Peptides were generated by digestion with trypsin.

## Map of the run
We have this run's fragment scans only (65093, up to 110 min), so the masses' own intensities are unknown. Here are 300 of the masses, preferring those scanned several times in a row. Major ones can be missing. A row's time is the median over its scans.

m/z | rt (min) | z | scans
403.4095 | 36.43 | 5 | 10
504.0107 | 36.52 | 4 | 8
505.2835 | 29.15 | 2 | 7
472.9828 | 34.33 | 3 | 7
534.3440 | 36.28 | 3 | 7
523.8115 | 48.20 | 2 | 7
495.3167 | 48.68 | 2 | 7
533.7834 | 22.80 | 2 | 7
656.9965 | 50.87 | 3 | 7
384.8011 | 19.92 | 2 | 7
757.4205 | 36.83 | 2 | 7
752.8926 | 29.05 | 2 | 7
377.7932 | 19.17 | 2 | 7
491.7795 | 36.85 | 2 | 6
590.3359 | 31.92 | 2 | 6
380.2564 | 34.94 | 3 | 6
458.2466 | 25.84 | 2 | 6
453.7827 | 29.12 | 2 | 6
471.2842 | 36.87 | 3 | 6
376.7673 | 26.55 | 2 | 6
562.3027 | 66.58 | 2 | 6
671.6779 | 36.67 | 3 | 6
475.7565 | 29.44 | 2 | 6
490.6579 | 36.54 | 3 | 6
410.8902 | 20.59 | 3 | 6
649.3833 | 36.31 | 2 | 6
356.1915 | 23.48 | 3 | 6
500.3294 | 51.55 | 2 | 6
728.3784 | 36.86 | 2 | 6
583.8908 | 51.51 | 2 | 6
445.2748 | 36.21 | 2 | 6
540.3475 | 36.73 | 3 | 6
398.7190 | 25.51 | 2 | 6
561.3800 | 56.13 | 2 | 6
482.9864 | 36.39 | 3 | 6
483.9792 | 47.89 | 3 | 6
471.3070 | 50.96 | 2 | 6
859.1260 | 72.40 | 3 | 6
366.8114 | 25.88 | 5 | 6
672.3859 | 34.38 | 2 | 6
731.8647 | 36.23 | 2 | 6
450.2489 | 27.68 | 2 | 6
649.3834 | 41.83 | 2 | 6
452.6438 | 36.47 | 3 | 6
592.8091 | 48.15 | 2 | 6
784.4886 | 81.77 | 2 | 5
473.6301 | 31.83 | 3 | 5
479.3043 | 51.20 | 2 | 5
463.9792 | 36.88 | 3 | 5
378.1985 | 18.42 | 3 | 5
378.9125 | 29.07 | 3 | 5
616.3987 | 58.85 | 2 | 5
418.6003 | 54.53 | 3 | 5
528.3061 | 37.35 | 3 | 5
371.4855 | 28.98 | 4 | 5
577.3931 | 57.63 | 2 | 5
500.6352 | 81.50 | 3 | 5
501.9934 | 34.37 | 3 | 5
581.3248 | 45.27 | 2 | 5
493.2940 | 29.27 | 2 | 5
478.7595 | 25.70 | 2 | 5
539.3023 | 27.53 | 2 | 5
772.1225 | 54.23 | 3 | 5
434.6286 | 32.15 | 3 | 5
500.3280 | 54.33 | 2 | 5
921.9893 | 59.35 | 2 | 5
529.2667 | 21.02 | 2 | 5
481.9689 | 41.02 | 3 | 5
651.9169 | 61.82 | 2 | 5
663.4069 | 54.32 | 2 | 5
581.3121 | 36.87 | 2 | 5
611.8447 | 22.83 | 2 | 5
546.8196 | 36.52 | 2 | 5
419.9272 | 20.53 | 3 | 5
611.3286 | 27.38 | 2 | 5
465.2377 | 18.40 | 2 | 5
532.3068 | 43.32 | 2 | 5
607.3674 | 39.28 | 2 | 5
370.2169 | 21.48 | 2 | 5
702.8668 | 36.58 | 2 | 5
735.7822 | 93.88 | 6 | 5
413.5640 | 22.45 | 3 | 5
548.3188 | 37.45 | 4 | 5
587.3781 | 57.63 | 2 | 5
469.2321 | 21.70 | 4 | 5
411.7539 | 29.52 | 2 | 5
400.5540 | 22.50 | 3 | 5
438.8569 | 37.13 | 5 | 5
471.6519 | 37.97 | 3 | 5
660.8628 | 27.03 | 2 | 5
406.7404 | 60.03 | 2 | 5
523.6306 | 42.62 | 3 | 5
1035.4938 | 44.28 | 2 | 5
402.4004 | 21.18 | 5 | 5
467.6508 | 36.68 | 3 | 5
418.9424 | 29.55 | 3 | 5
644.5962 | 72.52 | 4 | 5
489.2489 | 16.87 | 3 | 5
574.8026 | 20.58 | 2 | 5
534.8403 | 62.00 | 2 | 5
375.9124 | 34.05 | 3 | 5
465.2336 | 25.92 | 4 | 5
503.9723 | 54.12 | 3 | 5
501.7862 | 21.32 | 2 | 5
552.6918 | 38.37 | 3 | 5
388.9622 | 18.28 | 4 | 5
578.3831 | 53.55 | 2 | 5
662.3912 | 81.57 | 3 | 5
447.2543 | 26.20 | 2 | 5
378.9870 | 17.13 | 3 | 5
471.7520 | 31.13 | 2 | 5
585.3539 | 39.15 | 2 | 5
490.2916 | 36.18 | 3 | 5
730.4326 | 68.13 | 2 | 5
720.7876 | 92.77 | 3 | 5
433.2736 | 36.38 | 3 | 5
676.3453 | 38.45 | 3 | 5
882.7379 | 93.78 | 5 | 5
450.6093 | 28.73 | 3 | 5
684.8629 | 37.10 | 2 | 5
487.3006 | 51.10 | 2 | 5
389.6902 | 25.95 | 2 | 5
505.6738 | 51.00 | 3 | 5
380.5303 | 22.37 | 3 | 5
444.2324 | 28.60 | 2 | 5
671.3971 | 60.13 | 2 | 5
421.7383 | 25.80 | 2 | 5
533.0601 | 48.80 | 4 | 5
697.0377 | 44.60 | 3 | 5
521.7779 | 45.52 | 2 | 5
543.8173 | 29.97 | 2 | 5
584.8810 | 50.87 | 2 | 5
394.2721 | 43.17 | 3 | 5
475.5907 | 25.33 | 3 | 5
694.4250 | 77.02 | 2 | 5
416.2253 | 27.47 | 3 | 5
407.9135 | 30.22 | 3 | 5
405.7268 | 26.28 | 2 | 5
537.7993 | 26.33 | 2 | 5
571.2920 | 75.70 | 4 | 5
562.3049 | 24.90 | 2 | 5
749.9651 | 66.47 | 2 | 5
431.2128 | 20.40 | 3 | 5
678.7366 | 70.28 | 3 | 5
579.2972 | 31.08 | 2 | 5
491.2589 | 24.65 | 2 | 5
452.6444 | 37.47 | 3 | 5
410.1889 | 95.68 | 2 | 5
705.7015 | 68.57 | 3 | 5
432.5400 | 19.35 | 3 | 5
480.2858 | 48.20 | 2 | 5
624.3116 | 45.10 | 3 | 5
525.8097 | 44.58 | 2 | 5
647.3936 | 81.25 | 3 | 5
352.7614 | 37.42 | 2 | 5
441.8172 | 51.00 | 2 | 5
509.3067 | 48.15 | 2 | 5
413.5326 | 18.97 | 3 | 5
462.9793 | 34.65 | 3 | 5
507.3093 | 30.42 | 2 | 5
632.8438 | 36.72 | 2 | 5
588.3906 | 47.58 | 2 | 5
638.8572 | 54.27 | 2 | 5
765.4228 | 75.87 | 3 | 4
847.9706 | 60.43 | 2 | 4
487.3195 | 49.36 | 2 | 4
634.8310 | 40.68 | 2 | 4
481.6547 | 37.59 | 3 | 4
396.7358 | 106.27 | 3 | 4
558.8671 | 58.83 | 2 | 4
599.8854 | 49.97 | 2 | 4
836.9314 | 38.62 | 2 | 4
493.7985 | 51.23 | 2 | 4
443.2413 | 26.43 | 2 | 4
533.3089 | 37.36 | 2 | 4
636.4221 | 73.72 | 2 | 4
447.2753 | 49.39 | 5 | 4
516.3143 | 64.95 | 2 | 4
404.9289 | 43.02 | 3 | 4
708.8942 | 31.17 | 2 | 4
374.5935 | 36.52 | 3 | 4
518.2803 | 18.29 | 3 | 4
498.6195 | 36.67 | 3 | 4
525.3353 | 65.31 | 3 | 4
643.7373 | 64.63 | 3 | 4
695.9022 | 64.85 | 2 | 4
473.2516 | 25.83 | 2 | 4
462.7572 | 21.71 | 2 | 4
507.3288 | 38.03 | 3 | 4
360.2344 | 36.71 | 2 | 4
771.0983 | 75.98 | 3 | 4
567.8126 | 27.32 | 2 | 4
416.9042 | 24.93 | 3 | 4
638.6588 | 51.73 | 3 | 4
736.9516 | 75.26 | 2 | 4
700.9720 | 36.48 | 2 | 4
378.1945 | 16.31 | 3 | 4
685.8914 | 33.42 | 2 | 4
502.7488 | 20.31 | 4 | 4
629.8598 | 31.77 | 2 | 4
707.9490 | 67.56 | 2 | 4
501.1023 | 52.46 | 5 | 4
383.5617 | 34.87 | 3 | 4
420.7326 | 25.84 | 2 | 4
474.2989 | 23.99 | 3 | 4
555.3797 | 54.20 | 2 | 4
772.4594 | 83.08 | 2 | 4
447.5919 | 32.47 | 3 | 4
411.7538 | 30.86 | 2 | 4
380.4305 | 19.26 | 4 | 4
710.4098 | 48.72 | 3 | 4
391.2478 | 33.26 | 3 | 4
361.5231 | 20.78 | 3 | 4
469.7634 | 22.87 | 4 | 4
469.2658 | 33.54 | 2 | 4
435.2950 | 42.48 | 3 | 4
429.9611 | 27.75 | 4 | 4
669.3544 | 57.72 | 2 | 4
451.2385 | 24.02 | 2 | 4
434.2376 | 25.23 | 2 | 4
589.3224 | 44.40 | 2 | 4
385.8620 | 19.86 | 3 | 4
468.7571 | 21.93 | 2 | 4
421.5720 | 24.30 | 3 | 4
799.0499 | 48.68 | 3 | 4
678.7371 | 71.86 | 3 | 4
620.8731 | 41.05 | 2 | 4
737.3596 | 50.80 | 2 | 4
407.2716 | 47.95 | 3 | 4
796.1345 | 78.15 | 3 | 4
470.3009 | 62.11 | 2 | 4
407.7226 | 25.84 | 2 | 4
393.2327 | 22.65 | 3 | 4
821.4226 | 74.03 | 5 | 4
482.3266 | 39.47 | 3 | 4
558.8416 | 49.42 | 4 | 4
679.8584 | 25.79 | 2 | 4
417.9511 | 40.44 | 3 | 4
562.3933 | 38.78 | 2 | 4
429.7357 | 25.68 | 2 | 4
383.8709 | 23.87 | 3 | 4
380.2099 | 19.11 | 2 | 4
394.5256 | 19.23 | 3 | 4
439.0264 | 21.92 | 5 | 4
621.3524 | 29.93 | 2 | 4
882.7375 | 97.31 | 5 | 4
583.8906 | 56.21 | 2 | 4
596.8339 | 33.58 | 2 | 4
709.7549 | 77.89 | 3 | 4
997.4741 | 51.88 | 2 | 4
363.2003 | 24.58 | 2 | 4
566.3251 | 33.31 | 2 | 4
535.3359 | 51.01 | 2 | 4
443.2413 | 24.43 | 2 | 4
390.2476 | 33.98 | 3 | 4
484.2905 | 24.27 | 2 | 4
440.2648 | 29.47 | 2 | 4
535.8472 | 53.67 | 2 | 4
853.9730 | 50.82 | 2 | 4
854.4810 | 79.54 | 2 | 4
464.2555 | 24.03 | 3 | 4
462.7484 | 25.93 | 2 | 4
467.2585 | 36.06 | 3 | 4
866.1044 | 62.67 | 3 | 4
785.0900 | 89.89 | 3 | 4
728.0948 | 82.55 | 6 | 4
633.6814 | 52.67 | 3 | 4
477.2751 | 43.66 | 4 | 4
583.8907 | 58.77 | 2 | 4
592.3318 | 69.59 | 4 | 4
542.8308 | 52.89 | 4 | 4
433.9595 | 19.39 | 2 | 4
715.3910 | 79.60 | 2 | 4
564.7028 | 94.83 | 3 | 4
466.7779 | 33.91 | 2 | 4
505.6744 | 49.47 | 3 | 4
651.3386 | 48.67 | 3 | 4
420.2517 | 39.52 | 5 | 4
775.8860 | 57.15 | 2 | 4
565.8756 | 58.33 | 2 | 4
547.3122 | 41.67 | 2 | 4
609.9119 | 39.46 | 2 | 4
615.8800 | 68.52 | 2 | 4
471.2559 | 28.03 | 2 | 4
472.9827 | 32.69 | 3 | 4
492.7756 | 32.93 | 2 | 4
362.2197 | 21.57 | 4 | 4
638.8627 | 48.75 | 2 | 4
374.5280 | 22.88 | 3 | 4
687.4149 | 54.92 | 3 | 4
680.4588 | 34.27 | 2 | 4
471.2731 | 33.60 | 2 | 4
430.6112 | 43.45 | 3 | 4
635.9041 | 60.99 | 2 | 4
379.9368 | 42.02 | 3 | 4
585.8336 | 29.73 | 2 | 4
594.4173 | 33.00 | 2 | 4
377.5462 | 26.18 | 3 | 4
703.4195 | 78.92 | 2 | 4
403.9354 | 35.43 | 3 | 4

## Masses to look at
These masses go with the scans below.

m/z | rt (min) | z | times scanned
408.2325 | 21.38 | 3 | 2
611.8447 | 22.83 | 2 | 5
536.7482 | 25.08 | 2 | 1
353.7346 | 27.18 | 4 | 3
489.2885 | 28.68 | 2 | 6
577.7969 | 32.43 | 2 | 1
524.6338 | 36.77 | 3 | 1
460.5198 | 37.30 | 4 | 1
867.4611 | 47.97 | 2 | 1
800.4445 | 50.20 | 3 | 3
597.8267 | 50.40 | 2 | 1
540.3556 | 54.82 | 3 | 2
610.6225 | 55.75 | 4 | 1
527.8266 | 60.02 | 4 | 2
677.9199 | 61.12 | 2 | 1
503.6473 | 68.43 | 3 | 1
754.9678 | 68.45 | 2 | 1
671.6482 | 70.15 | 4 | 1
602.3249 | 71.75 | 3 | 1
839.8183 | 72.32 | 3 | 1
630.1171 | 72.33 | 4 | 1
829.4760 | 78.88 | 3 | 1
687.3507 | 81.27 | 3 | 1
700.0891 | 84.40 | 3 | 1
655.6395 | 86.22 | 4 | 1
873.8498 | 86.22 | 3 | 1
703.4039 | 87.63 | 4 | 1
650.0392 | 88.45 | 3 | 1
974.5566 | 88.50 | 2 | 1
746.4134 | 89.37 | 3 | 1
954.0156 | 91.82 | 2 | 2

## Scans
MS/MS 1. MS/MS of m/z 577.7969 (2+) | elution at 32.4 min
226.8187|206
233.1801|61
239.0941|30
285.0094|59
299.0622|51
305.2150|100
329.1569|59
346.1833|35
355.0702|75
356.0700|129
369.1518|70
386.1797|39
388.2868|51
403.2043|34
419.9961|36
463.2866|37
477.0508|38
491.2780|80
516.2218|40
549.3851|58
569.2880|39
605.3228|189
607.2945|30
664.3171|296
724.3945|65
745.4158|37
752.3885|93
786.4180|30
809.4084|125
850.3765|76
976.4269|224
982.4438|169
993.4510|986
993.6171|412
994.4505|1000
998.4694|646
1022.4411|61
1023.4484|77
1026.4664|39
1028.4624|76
Assignments:
346.1833 y3 +NGR
403.2043 y4 +G
607.2945 y6 +GF
664.3171 y7 +G
491.2780 b2 +[+304.2071]-GE
605.3228 b4 +GG
752.3885 b5 +F
809.4084 b6 +G
329.1569 y3-NH3
386.1797 y4-NH3
463.2866 a2
724.3945 a5
569.2880 prec-NH3 2+
305.2150 whole tag
Candidates, best first:
- [+304.2071]-GEGGFGNGR: very high

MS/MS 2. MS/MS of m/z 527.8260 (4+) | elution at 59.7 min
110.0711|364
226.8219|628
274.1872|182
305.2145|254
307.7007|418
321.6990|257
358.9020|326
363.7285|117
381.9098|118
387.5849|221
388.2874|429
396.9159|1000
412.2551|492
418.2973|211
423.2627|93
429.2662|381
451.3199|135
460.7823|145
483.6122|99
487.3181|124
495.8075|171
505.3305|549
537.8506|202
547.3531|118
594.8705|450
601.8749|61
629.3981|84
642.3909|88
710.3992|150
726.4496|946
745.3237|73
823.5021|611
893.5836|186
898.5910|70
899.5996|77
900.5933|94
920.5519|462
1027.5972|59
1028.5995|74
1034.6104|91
Assignments:
274.1872 y2 +VR
629.3981 y5 +LLE
726.4496 y6 +P
363.7285 y6 2+
823.5021 y7 +P
412.2551 y7 2+
920.5519 y8 +P
460.7823 y8 2+
418.2973 b1 +[+304.2071]-L
505.3305 b2 +S
642.3909 b3 +H
321.6990 b3 2+
537.8506 b4 2+ +K[+304.2071]
358.9020 b4 3+
594.8705 b5 2+ +N
396.9159 b5 3+
429.2662 b6 3+ +P
487.3181 b2-H2O
547.3531 int(K[+304.2071]N)
110.0711 imm(H)
305.2145 whole tag
Candidates, best first:
- [+304.2071]-LSHK[+304.2071]NPPPLLEVR: very high

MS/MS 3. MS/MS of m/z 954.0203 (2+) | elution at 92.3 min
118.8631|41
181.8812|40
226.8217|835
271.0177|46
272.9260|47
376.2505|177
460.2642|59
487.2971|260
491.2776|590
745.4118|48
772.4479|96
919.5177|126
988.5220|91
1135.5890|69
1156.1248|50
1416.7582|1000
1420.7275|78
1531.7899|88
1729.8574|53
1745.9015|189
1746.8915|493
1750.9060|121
Assignments:
487.2971 y4
988.5220 y8
1135.5890 y9 +F
1416.7582 y12 +PLA
1531.7899 y13 +D
376.2505 b1 +[+304.2071]-A
491.2776 b2 +D
772.4479 b5 +PLA
919.5177 b6 +F
1420.7275 b10
Candidates, best first:
- [+304.2071]-ADPLAFWLSDQLAR: high

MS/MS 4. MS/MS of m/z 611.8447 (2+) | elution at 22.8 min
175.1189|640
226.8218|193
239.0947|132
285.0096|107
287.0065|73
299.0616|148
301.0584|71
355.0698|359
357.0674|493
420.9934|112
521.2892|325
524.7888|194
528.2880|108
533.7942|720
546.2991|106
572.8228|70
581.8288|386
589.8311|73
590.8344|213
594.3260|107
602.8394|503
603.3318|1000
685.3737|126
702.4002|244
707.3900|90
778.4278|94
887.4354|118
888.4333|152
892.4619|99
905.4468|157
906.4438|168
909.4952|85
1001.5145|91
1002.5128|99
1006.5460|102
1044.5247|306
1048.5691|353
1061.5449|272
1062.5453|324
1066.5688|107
Assignments:
175.1189 y1 +R
702.4002 y6
521.2892 b2 +[+304.2071]-TD
707.3900 b4 +SV
778.4278 b5 +A
892.4619 b6 +N
1048.5691 b7 +R
524.7888 b7 2+
685.3737 y6-NH3
602.8394 prec-H2O 2+
603.3318 prec-NH3 2+
Candidates, best first:
- [+304.2071]-TDSVANRR: very high

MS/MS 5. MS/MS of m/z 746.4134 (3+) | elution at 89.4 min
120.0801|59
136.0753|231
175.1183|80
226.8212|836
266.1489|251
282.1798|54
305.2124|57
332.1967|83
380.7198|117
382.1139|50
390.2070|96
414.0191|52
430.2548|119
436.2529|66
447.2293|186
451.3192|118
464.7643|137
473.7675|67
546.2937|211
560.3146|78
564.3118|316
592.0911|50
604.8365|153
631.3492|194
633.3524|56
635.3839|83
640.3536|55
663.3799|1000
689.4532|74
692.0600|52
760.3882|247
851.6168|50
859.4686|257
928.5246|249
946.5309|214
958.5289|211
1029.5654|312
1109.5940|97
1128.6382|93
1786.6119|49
Assignments:
175.1183 y1 +R
390.2070 y3 +SQ
447.2293 y4 +G
560.3146 y5 +I
631.3492 y6 +A
760.3882 y7 +E
958.5289 y9 +VV
1029.5654 y10 +A
1128.6382 y11 +V
436.2529 b1 +[+304.2071]-M
564.3118 b2 +Q
663.3799 b3 +V
946.5309 b6 +PVS
1109.5940 b7 +Y
928.5246 b6-H2O
635.3839 a3
546.2937 int(PVSYV)
136.0753 imm(Y)
305.2124 whole tag
Candidates, best first:
- [+304.2071]-MQVPVSYVAVVEAIGSQR: very high

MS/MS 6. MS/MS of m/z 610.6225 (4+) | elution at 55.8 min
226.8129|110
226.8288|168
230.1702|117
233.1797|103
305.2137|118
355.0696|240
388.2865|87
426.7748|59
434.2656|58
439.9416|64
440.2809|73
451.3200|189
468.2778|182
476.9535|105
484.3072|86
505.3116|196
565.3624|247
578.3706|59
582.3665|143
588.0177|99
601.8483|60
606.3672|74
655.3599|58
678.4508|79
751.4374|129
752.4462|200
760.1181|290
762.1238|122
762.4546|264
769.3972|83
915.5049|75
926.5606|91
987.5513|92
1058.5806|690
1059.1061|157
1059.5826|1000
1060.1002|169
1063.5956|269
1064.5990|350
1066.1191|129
Assignments:
451.3200 y1 +K[+304.2071]
565.3624 y2 +N
678.4508 y3 +L
926.5606 y5 +FT
426.7748 b2 2+ +[+304.2071]-K[+304.2071]D
505.3116 b5 3+ +K[+304.2071]ND
588.0177 b7 3+ +FT
762.4546 y4-NH3
606.3672 prec-NH3 4+
305.2137 whole tag
Candidates, best first:
- [+304.2071]-K[+304.2071]DK[+304.2071]NDFTLNK[+304.2071]: very high

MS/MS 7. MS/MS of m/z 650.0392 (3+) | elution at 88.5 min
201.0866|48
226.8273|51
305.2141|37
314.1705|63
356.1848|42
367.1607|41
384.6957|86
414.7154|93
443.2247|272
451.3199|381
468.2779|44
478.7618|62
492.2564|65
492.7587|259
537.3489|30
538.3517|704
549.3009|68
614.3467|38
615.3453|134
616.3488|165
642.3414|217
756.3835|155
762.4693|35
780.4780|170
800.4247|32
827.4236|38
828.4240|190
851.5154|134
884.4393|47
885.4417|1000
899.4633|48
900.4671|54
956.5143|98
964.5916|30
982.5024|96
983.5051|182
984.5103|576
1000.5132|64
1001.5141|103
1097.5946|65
Assignments:
451.3199 y1 +K[+304.2071]
538.3517 y2 +S
780.4780 y4 +EL
851.5154 y5 +A
964.5916 y6 +L
642.3414 b3 +[+304.2071]-SSY
828.4240 b4 +W
885.4417 b5 +G
984.5103 b6 +V
1097.5946 b7 +L
762.4693 y4-H2O
614.3467 a3
800.4247 a4
956.5143 a6
201.0866 int(AE)
314.1705 int(LAE)
305.2141 whole tag
Candidates, best first:
- [+304.2071]-SSYWGVLAELSK[+304.2071]: very high

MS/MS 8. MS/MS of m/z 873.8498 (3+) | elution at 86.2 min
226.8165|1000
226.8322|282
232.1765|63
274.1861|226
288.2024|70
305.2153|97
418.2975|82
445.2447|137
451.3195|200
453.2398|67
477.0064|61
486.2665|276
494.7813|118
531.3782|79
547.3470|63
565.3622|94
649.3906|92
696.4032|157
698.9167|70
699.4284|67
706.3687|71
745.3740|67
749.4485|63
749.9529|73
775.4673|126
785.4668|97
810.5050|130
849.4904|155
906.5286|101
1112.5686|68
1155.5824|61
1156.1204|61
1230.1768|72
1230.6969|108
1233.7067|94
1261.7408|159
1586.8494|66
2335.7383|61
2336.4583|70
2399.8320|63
Assignments:
451.3195 y1 +K[+304.2071]
565.3622 y2 +N
696.4032 y3 +M
418.2975 b1 +[+304.2071]-L
547.3470 b4 2+ +K[+304.2071]NE
649.3906 b6 2+ +FG
749.4485 b8 2+ +VT
849.4904 b10 2+ +AE
305.2153 whole tag
749.9529 b8 2+ M+1
Candidates, best first:
- [+304.2071]-LK[+304.2071]NEFGVTAELIMNK[+304.2071]: very high

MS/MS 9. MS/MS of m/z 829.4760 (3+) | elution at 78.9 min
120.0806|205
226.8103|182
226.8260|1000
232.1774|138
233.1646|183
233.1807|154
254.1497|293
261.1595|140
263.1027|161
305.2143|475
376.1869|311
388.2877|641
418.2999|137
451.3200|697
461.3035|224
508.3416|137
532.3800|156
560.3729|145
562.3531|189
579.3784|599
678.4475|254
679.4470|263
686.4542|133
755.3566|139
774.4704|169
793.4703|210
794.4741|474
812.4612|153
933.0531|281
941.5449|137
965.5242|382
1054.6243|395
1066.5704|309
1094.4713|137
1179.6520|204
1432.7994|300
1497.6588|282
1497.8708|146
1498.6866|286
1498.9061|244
Assignments:
451.3200 y1 +K[+304.2071]
579.3784 y2 +Q
678.4475 y3 +V
793.4703 y4 +D
965.5242 y6 +GD
1066.5704 y7 +T
1179.6520 y8 +I
1432.7994 y11 +PGV
933.0531 y12 2+ +K[+304.2071]
261.1595 b2 +IF
376.1869 b3 +D
1054.6243 b6 +FVK[+304.2071]
562.3531 y2-NH3
233.1646 a2
254.1497 int(PGV)
263.1027 int(FD)
532.3800 int(VK[+304.2071])
679.4470 int(FVK[+304.2071])
686.4542 int(VK[+304.2071]PG)
794.4741 int(DFVK[+304.2071])
120.0806 imm(F)
305.2143 whole tag
Candidates, best first:
- IFDFVK[+304.2071]PGVITGDDVQK[+304.2071]: very high

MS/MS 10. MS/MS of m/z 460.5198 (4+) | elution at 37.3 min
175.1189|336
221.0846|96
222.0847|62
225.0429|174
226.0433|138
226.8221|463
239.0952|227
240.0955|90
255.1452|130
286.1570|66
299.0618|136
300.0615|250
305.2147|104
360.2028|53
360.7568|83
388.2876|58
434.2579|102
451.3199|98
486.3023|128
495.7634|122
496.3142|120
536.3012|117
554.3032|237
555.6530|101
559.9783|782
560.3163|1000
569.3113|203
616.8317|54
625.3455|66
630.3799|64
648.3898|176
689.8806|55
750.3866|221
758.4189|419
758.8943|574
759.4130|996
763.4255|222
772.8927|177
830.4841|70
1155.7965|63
Assignments:
175.1189 y1 +R
360.7568 y3 2+ +LK[+304.2071]
496.3142 y6 2+ +AAE
689.8806 y9 2+ +EQ[+0.9840]E
360.2028 b3 2+ +[+304.2071]-REQ[+0.9840]
495.7634 b6 2+ +EAA
616.8317 b8 2+ +EL
555.6530 b9 3+ +K[+304.2071]
305.2147 whole tag
Candidates, best first:
- [+304.2071]-REQ[+0.9840]EAAELK[+304.2071]R: high

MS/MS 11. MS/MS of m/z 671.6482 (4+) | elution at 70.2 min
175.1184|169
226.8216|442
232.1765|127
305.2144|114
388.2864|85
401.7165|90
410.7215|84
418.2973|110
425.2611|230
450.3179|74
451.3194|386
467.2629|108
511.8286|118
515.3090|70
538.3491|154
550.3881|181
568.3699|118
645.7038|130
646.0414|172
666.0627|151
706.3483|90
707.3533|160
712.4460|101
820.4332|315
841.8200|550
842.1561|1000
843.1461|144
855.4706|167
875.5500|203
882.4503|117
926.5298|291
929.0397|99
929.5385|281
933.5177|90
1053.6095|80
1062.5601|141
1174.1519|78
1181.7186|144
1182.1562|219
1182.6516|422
Assignments:
175.1184 y1 +R
425.2611 y3 +IH
515.3090 y6 2+ +GK[+304.2071]D
511.8286 b4 2+
568.3699 b5 2+ +L
305.2144 whole tag
Candidates, best first:
- [+304.2071]-DK[+304.2071]GLLTAFAEGK[+304.2071]DIHR: high

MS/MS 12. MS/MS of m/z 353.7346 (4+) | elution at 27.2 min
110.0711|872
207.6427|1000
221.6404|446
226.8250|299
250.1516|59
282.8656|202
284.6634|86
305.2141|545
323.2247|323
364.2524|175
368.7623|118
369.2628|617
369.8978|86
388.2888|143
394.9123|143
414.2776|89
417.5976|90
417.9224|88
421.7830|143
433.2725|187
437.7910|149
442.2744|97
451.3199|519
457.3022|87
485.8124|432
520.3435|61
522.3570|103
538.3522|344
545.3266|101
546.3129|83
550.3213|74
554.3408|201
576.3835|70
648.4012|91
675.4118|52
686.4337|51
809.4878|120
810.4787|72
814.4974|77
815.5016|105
Assignments: none
Candidates, best first: no confident match

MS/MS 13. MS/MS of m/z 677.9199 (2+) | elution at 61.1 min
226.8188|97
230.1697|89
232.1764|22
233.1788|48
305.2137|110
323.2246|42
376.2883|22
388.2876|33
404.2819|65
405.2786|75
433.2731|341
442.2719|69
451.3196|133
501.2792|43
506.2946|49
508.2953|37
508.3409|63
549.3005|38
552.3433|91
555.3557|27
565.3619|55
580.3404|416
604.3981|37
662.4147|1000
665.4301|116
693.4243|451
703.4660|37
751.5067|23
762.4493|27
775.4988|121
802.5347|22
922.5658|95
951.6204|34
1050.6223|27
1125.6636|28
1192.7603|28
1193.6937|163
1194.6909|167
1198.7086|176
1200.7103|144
Assignments:
451.3196 y1 +K[+304.2071]
508.3409 y2 +G
565.3619 y3 +G
662.4147 y4 +P
775.4988 y5 +L
922.5658 y6 +F
433.2731 b1 +[+304.2071]-Q
580.3404 b2 +F
693.4243 b3 +L
405.2786 a1
552.3433 a2
665.4301 a3
305.2137 whole tag
Candidates, best first:
- [+304.2071]-QFLPGGK[+304.2071]: very high

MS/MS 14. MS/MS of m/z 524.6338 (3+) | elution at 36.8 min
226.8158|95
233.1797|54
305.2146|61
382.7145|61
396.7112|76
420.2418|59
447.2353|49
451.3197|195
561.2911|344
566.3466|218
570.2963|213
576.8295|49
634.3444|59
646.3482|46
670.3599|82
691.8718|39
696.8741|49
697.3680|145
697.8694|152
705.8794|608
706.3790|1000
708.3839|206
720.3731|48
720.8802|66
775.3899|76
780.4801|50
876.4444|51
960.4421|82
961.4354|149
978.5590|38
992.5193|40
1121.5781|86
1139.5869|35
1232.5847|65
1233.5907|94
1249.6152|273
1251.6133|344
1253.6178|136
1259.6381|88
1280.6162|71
Assignments:
451.3197 y1 +K[+304.2071]
566.3466 y2 +D
780.4801 y4 +TI
576.8295 y7 2+ +RSE
420.2418 b1 +[+304.2071]-D
396.7112 b4 2+ +RSE
447.2353 b5 2+ +T
1121.5781 b7 +ID
561.2911 b7 2+
646.3482 b3-NH3
775.3899 b4-NH3
876.4444 b5-NH3
305.2146 whole tag
Candidates, best first:
- [+304.2071]-DRSETIDK[+304.2071]: very high

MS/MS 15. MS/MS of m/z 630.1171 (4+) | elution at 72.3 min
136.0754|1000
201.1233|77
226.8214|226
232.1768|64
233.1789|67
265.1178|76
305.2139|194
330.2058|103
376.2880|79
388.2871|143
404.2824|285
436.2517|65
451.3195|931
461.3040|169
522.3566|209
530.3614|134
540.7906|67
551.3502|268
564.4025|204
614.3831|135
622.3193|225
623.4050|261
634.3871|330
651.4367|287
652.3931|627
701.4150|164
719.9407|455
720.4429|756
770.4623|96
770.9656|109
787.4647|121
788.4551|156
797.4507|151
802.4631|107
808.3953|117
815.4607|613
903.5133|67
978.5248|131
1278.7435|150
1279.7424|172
Assignments:
451.3195 y1 +K[+304.2071]
564.4025 y2 +I
651.4367 y3 +S
719.9407 y7 2+
770.4623 y8 2+ +T
404.2824 b1 +[+304.2071]-V
551.3502 b2 +F
652.3931 b3 +T
815.4607 b4 +Y
978.5248 b5 +Y
634.3871 b3-H2O
797.4507 b4-H2O
376.2880 a1
787.4647 a4
201.1233 int(SI)
265.1178 int(TY)
530.3614 int(PK[+304.2071])
136.0754 imm(Y)
305.2139 whole tag
720.4429 y7 2+ M+1
770.9656 y8 2+ M+1
Candidates, best first:
- [+304.2071]-VFTYYTPK[+304.2071]EESIK[+304.2071]: very high

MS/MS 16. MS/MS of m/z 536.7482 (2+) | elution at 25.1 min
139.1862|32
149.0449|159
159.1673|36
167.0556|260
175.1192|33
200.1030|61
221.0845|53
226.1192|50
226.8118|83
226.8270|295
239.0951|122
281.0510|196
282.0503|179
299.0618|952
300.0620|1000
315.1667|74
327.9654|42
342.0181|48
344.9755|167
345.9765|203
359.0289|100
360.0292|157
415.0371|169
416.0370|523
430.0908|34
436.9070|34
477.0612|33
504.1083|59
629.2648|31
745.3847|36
Assignments: none
Candidates, best first: not identified

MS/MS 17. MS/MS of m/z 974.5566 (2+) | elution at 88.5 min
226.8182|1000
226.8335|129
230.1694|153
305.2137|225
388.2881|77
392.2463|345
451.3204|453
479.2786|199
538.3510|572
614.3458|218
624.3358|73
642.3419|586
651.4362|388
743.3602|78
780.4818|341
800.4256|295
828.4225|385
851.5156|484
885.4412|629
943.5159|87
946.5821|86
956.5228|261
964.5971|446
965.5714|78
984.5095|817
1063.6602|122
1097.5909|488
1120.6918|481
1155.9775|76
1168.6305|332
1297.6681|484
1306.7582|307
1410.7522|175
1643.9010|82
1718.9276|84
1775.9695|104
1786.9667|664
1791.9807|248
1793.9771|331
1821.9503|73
Same neutral mass as scan 7, in a different charge state and at about the same time. Recurring here: that scan's b5, b6, b7, y1, y2, y4, y5 and y6.
Assignments:
451.3204 y1 +K[+304.2071]
538.3510 y2 +S
651.4362 y3 +L
780.4818 y4 +E
851.5156 y5 +A
964.5971 y6 +L
1063.6602 y7 +V
1120.6918 y8 +G
1306.7582 y9 +W
392.2463 b1 +[+304.2071]-S
479.2786 b2 +S
642.3419 b3 +Y
828.4225 b4 +W
885.4412 b5 +G
984.5095 b6 +V
1097.5909 b7 +L
1168.6305 b8 +A
1297.6681 b9 +E
1410.7522 b10 +L
946.5821 y6-H2O
624.3358 b3-H2O
614.3458 a3
800.4256 a4
305.2137 whole tag
Candidates, best first:
- [+304.2071]-SSYWGVLAELSK[+304.2071]: very high

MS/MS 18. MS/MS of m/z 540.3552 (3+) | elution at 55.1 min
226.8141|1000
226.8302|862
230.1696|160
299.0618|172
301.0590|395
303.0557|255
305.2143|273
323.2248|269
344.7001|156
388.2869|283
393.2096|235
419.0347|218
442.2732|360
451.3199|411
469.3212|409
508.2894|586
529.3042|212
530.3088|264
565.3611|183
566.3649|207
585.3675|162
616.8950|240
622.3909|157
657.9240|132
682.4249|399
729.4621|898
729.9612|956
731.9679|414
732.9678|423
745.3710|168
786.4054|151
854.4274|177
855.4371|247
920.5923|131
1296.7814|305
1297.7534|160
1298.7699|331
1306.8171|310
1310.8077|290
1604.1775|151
Assignments:
585.3675 y5
682.4249 y6 +P
469.3212 b3 2+ +[+304.2071]-SK[+304.2071]I
566.3649 b5 2+ +PP
616.8950 b6 2+ +T
920.5923 b3-NH3
305.2143 whole tag
Candidates, best first:
- [+304.2071]-SK[+304.2071]IPPTIVR: moderate

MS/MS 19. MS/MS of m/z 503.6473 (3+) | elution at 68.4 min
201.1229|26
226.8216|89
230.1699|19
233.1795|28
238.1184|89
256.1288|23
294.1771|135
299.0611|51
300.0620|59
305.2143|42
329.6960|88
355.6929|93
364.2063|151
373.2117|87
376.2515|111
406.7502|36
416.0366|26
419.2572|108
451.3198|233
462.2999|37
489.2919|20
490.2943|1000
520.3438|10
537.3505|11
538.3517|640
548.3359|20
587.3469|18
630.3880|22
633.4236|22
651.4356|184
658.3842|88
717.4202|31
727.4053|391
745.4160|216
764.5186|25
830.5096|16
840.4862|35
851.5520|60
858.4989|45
Assignments:
451.3198 y1 +K[+304.2071]
538.3517 y2 +S
651.4356 y3 +L
764.5186 y4 +L
851.5520 y5 +S
376.2515 b1 +[+304.2071]-A
490.2943 b2 +N
587.3469 b3 +P
658.3842 b4 +A
745.4160 b5 +S
858.4989 b6 +L
520.3438 y2-H2O
633.4236 y3-H2O
727.4053 b5-H2O
840.4862 b6-H2O
462.2999 a2
630.3880 a4
717.4202 a5
830.5096 a6
201.1229 int(SL)
238.1184 int(PAS-H2O)
256.1288 int(PAS)
305.2143 whole tag
Candidates, best first:
- [+304.2071]-ANPASLLSK[+304.2071]: very high

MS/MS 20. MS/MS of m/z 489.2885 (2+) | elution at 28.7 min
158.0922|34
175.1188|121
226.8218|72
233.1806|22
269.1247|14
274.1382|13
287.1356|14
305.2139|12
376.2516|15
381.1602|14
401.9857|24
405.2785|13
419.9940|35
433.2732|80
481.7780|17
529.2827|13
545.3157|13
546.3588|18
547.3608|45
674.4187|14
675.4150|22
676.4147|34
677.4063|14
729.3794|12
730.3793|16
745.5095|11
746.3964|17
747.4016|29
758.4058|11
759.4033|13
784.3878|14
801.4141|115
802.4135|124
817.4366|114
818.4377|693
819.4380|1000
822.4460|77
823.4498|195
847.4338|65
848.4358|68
Assignments:
175.1188 y1 +R
376.2516 b1 +[+304.2071]-A
433.2732 b2 +G
546.3588 b3 +L
674.4187 b5 +AG
158.0922 y1-NH3
287.1356 y2-NH3
405.2785 a2
305.2139 whole tag
Candidates, best first:
- [+304.2071]-AGLAGER: low

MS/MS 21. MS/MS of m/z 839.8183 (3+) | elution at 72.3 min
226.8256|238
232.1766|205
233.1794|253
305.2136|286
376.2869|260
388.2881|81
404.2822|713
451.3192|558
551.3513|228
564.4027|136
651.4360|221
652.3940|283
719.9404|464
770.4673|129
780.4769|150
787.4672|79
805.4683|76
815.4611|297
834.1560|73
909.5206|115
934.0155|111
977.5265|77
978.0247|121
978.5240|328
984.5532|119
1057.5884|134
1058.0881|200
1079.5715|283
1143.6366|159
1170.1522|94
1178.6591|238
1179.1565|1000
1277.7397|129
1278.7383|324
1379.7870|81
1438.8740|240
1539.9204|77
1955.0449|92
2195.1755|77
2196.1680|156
The same neutral mass as scan 15, at another charge and at about the same time. Recurring here: scan 15's b3, b4, b5, y1, y2, y3, y7 2+ and y8 2+.
Assignments:
451.3192 y1 +K[+304.2071]
564.4027 y2 +I
651.4360 y3 +S
780.4769 y4 +E
909.5206 y5 +E
1438.8740 y7 +PK[+304.2071]
719.9404 y7 2+
1539.9204 y8 +T
770.4673 y8 2+
1057.5884 y12 2+
404.2822 b1 +[+304.2071]-V
551.3513 b2 +F
652.3940 b3 +T
815.4611 b4 +Y
978.5240 b5 +Y
1079.5715 b6 +T
934.0155 b10 2+
977.5265 b11 2+ +S
376.2869 a1
787.4672 a4
305.2136 whole tag
978.0247 b11 2+ M+1
1058.0881 y12 2+ M+1
Candidates, best first:
- [+304.2071]-VFTYYTPK[+304.2071]EESIK[+304.2071]: very high

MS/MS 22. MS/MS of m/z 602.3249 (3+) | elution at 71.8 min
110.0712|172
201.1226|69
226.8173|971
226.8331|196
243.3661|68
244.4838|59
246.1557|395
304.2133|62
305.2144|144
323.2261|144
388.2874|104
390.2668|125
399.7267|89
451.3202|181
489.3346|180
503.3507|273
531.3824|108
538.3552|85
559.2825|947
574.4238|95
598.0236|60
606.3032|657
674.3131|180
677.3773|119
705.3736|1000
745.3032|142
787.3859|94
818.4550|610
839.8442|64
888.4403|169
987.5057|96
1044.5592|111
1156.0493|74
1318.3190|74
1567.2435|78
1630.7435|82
Assignments:
246.1557 y2 +AR
559.2825 y5 +PTD
674.3131 y6 +D
787.3859 y7 +L
888.4403 y8 +T
987.5057 y9 +V
606.3032 b3 +[+304.2071]-EGD
705.3736 b4 +V
818.4550 b5 +L
677.3773 a4
201.1226 int(VT)
305.2144 whole tag
Candidates, best first:
- [+304.2071]-EGDVLVTLDPTDAR: very high

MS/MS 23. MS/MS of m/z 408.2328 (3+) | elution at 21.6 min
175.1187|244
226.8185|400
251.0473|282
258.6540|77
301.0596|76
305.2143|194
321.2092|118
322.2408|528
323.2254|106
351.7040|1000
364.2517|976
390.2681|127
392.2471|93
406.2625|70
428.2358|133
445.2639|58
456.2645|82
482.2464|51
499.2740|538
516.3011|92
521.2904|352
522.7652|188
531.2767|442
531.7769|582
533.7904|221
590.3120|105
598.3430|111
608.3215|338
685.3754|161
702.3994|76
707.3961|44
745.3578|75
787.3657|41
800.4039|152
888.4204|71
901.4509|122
The same neutral mass as scan 4, at another charge. The peaks in common include scan 4's b2, b4, y1 and y6.
Assignments:
175.1187 y1 +R
445.2639 y3 +NR
516.3011 y4 +A
258.6540 y4 2+
702.3994 y6 +SV
351.7040 y6 2+
406.2625 b1 +[+304.2071]-T
521.2904 b2 +D
608.3215 b3 +S
707.3961 b4 +V
428.2358 y3-NH3
499.2740 y4-NH3
598.3430 y5-NH3
685.3754 y6-NH3
800.4039 y7-NH3
590.3120 b3-H2O
305.2143 whole tag
Candidates, best first:
- [+304.2071]-TDSVANRR: very high

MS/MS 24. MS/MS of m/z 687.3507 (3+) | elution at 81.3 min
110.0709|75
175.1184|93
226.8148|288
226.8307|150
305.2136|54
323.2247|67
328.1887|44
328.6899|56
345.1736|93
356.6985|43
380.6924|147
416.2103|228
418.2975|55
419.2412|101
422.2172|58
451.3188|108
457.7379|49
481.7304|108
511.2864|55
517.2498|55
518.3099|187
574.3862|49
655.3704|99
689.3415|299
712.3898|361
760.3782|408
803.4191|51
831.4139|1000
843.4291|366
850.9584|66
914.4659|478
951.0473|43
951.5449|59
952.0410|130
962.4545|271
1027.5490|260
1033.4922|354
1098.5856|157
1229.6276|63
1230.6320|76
Assignments:
175.1184 y1 +R
419.2412 y3 +ML
518.3099 y4 +V
655.3704 y5 +H
328.1887 y5 2+
712.3898 y6 +G
356.6985 y6 2+
843.4291 y7 +M
422.2172 y7 2+
914.4659 y8 +A
457.7379 y8 2+
1027.5490 y9 +L
1098.5856 y10 +A
1229.6276 y11 +M
689.3415 b4
760.3782 b5 +A
831.4139 b6 +A
962.4545 b7 +M
1033.4922 b8 +A
803.4191 a6
110.0709 imm(H)
305.2136 whole tag
1230.6320 y11 M+1
Candidates, best first:
- [+304.2071]-Q[-17.0265]GTDAAMALAMGHVMLR: moderate

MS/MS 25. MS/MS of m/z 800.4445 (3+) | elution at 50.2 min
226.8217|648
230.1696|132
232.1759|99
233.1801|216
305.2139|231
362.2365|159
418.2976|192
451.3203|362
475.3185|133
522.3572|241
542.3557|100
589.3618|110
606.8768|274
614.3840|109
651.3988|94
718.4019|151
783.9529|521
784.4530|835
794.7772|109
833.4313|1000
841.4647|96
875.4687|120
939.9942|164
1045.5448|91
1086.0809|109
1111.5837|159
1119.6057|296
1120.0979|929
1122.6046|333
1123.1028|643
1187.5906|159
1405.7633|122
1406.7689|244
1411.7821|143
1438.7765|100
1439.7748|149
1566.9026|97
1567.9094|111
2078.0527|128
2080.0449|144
Assignments:
451.3203 y1 +K[+304.2071]
522.3572 y2 +A
651.3988 y3 +E
542.3557 y4 2+ +K[+304.2071]
606.8768 y5 2+ +E
1566.9026 y9
783.9529 y9 2+
841.4647 y10 2+ +D
362.2365 b1 +[+304.2071]-G
475.3185 b2 +L
589.3618 b3 +N
718.4019 b4 +E
833.4313 b5 +D
1187.5906 b9
794.7772 prec-NH3 3+
305.2139 whole tag
784.4530 y9 2+ M+1
1567.9094 y9 M+1
Candidates, best first:
- [+304.2071]-GLNEDPAADEK[+304.2071]EAK[+304.2071]: very high

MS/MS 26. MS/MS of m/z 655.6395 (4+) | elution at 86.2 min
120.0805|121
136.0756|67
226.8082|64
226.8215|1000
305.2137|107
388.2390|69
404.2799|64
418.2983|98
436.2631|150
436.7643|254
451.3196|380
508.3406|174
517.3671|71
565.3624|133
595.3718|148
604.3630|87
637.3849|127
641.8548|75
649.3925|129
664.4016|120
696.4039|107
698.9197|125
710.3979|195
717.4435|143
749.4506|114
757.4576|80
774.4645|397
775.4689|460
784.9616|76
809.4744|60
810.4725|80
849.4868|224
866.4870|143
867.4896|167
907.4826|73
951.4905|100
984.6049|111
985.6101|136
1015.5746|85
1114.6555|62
Same neutral mass as scan 8, in a different charge state and at about the same time. Shared peaks include that scan's b1, b6 2+, b8 2+, b10 2+, y1, y2 and y3.
Assignments:
451.3196 y1 +K[+304.2071]
565.3624 y2 +N
696.4039 y3 +M
418.2983 b1 +[+304.2071]-L
649.3925 b6 2+
698.9197 b7 2+ +V
749.4506 b8 2+ +T
784.9616 b9 2+ +A
849.4868 b10 2+ +E
120.0805 imm(F)
305.2137 whole tag
Candidates, best first:
- [+304.2071]-LK[+304.2071]NEFGVTAELIMNK[+304.2071]: very high
Probable second peptide in the scan: [+304.2071]-LADLGPLIGVDSGK[+304.2071], 3+, precursor 655.06. Ions: y2 508.3406, y3 595.3718, b3 604.3630, y4 710.3979, b4 717.4435, b5 774.4645, y6 866.4870, b7 984.6049

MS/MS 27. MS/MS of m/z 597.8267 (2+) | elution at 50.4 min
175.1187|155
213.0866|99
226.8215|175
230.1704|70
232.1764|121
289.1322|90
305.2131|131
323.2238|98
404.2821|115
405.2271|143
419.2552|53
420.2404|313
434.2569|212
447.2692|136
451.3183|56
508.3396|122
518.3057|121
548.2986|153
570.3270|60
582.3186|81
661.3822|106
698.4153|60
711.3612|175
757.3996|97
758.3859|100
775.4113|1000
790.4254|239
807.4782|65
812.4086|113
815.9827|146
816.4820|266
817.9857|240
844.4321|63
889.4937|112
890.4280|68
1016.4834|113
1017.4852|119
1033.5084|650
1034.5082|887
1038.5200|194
Assignments:
175.1187 y1 +R
405.2271 y3 +VM
775.4113 y6 +QLE
420.2404 b1 +[+304.2071]-N[+0.9840]
548.2986 b2 +Q
661.3822 b3 +L
790.4254 b4 +E
889.4937 b5 +V
289.1322 y2-NH3
757.3996 y6-H2O
758.3859 y6-NH3
305.2131 whole tag
Candidates, best first:
- [+304.2071]-N[+0.9840]QLEVMR: very high

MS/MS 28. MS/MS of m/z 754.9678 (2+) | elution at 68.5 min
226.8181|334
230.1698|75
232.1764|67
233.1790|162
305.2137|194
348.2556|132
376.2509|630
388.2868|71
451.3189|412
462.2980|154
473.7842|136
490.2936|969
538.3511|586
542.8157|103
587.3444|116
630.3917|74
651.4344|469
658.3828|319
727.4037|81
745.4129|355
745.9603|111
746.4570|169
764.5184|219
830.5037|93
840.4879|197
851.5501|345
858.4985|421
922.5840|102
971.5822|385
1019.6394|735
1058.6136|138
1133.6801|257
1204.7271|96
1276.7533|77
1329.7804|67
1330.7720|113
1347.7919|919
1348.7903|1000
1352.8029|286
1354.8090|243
The same neutral mass as scan 19, at another charge and at about the same time. Shared peaks include scan 19's b4, b5, b6, y1, y2, y3, y4 and y5.
Assignments:
451.3189 y1 +K[+304.2071]
538.3511 y2 +S
651.4344 y3 +L
764.5184 y4 +L
851.5501 y5 +S
922.5840 y6 +A
1019.6394 y7 +P
1133.6801 y8 +N
376.2509 b1 +[+304.2071]-A
490.2936 b2 +N
587.3444 b3 +P
658.3828 b4 +A
745.4129 b5 +S
858.4985 b6 +L
971.5822 b7 +L
1058.6136 b8 +S
727.4037 b5-H2O
840.4879 b6-H2O
348.2556 a1
462.2980 a2
630.3917 a4
830.5037 a6
745.9603 prec-H2O 2+
746.4570 prec-NH3 2+
305.2137 whole tag
Candidates, best first:
- [+304.2071]-ANPASLLSK[+304.2071]: very high

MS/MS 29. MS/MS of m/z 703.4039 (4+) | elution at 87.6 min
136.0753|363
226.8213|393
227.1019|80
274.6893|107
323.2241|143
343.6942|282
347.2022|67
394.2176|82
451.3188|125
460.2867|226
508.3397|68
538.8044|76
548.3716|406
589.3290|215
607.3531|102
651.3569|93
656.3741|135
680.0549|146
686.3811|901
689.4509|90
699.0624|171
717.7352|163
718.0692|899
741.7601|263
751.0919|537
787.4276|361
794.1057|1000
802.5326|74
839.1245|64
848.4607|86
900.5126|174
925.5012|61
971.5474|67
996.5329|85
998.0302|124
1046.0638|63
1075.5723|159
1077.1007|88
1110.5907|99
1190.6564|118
Assignments:
451.3188 y1 +K[+304.2071]
548.3716 y2 +P
274.6893 y2 2+
689.4509 b4
802.5326 b5 +I
925.5012 b13 2+
1075.5723 b17 2+
136.0753 imm(Y)
Candidates, best first:
- [+304.2071]-TLVAILENYQREDGSVGIPK[+304.2071]: high

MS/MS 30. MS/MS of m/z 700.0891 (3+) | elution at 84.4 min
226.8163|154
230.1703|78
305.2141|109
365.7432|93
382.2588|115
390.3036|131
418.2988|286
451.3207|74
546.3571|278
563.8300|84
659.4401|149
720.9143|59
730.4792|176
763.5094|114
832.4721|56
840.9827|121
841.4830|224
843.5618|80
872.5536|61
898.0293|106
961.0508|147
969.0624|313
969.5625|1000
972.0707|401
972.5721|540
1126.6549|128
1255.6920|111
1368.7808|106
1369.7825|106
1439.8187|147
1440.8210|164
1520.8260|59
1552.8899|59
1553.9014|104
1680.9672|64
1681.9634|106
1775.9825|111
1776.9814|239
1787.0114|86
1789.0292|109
Assignments:
763.5094 y4
382.2588 y4 2+
1126.6549 y7 +SFE
563.8300 y7 2+
1255.6920 y8 +E
1368.7808 y9 +L
1439.8187 y10 +A
1552.8899 y11 +I
1680.9672 y12 +Q
840.9827 y12 2+
418.2988 b1 +[+304.2071]-I
546.3571 b2 +Q
659.4401 b3 +I
730.4792 b4 +A
843.5618 b5 +L
832.4721 y12-NH3 2+
390.3036 a1
305.2141 whole tag
841.4830 y12 2+ M+1
1369.7825 y9 M+1
1440.8210 y10 M+1
1553.9014 y11 M+1
1681.9634 y12 M+1
Candidates, best first:
- [+304.2071]-IQIALESFEGVK[+304.2071]R: very high

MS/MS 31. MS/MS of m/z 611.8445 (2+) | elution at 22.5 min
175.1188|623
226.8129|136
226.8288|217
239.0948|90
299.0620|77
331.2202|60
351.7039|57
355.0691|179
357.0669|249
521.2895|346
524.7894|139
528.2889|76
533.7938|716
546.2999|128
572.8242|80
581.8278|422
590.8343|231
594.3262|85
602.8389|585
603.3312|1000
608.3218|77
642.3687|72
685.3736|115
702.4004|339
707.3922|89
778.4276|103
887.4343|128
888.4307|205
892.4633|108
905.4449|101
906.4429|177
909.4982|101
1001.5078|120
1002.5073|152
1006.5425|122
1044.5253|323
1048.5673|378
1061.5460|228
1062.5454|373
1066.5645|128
The same precursor as scan 4 and at about the same time. The peaks in common include that scan's b2, b4, b5, b6, b7, b7 2+, y1 and y6.
Assignments:
175.1188 y1 +R
331.2202 y2 +R
702.4004 y6
351.7039 y6 2+
521.2895 b2 +[+304.2071]-TD
608.3218 b3 +S
707.3922 b4 +V
778.4276 b5 +A
892.4633 b6 +N
1048.5673 b7 +R
524.7894 b7 2+
685.3736 y6-NH3
602.8389 prec-H2O 2+
603.3312 prec-NH3 2+
Candidates, best first:
- [+304.2071]-TDSVANRR: very high

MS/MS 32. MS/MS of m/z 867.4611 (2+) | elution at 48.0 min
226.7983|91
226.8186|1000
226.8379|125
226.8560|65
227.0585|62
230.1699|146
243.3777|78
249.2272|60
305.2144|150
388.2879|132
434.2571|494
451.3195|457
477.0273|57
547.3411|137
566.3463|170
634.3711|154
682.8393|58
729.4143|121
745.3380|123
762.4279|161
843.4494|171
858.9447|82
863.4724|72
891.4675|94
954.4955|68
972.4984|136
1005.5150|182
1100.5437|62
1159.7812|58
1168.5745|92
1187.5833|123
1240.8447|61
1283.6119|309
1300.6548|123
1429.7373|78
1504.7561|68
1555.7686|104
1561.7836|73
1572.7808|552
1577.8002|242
Assignments:
451.3195 y1 +K[+304.2071]
566.3463 y2 +D
729.4143 y3 +Y
843.4494 y4 +N
972.4984 y5 +E
1100.5437 y6 +Q
1187.5833 y7 +S
1300.6548 y8 +L
434.2571 b1 +[+304.2071]-E
547.3411 b2 +L
634.3711 b3 +S
762.4279 b4 +Q
891.4675 b5 +E
1005.5150 b6 +N
1168.5745 b7 +Y
1283.6119 b8 +D
954.4955 y5-H2O
863.4724 a5
858.9447 prec-NH3 2+
305.2144 whole tag
Candidates, best first:
- [+304.2071]-ELSQENYDK[+304.2071]: very high

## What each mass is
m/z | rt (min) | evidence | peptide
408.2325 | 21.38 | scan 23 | [+304.2071]-TDSVANRR
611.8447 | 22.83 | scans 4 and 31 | [+304.2071]-TDSVANRR
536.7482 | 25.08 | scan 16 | unknown
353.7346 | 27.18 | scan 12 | unknown
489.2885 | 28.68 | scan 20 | [+304.2071]-AGLAGER (uncertain)
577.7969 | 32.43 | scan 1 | [+304.2071]-GEGGFGNGR
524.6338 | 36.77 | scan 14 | [+304.2071]-DRSETIDK[+304.2071]
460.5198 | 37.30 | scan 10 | [+304.2071]-REQ[+0.9840]EAAELK[+304.2071]R
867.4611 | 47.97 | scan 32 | [+304.2071]-ELSQENYDK[+304.2071]
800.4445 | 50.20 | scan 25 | [+304.2071]-GLNEDPAADEK[+304.2071]EAK[+304.2071]
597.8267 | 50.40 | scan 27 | [+304.2071]-N[+0.9840]QLEVMR
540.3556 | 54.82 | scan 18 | [+304.2071]-SK[+304.2071]IPPTIVR (uncertain)
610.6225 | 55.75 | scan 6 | [+304.2071]-K[+304.2071]DK[+304.2071]NDFTLNK[+304.2071]
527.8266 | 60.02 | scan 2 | [+304.2071]-LSHK[+304.2071]NPPPLLEVR
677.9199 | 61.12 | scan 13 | [+304.2071]-QFLPGGK[+304.2071]
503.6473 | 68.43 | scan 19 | [+304.2071]-ANPASLLSK[+304.2071]
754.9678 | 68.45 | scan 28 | [+304.2071]-ANPASLLSK[+304.2071]
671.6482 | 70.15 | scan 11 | [+304.2071]-DK[+304.2071]GLLTAFAEGK[+304.2071]DIHR
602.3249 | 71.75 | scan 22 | [+304.2071]-EGDVLVTLDPTDAR
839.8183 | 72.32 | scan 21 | [+304.2071]-VFTYYTPK[+304.2071]EESIK[+304.2071]
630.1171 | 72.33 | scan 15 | [+304.2071]-VFTYYTPK[+304.2071]EESIK[+304.2071]
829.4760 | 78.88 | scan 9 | IFDFVK[+304.2071]PGVITGDDVQK[+304.2071]
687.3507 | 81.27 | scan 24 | [+304.2071]-Q[-17.0265]GTDAAMALAMGHVMLR (uncertain)
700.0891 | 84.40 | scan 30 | [+304.2071]-IQIALESFEGVK[+304.2071]R
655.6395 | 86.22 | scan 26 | [+304.2071]-LK[+304.2071]NEFGVTAELIMNK[+304.2071]
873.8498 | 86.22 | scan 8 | [+304.2071]-LK[+304.2071]NEFGVTAELIMNK[+304.2071]
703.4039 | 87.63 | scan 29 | [+304.2071]-TLVAILENYQREDGSVGIPK[+304.2071]
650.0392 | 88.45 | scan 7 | [+304.2071]-SSYWGVLAELSK[+304.2071]
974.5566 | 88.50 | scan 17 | [+304.2071]-SSYWGVLAELSK[+304.2071]
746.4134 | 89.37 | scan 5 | [+304.2071]-MQVPVSYVAVVEAIGSQR
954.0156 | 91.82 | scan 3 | [+304.2071]-ADPLAFWLSDQLAR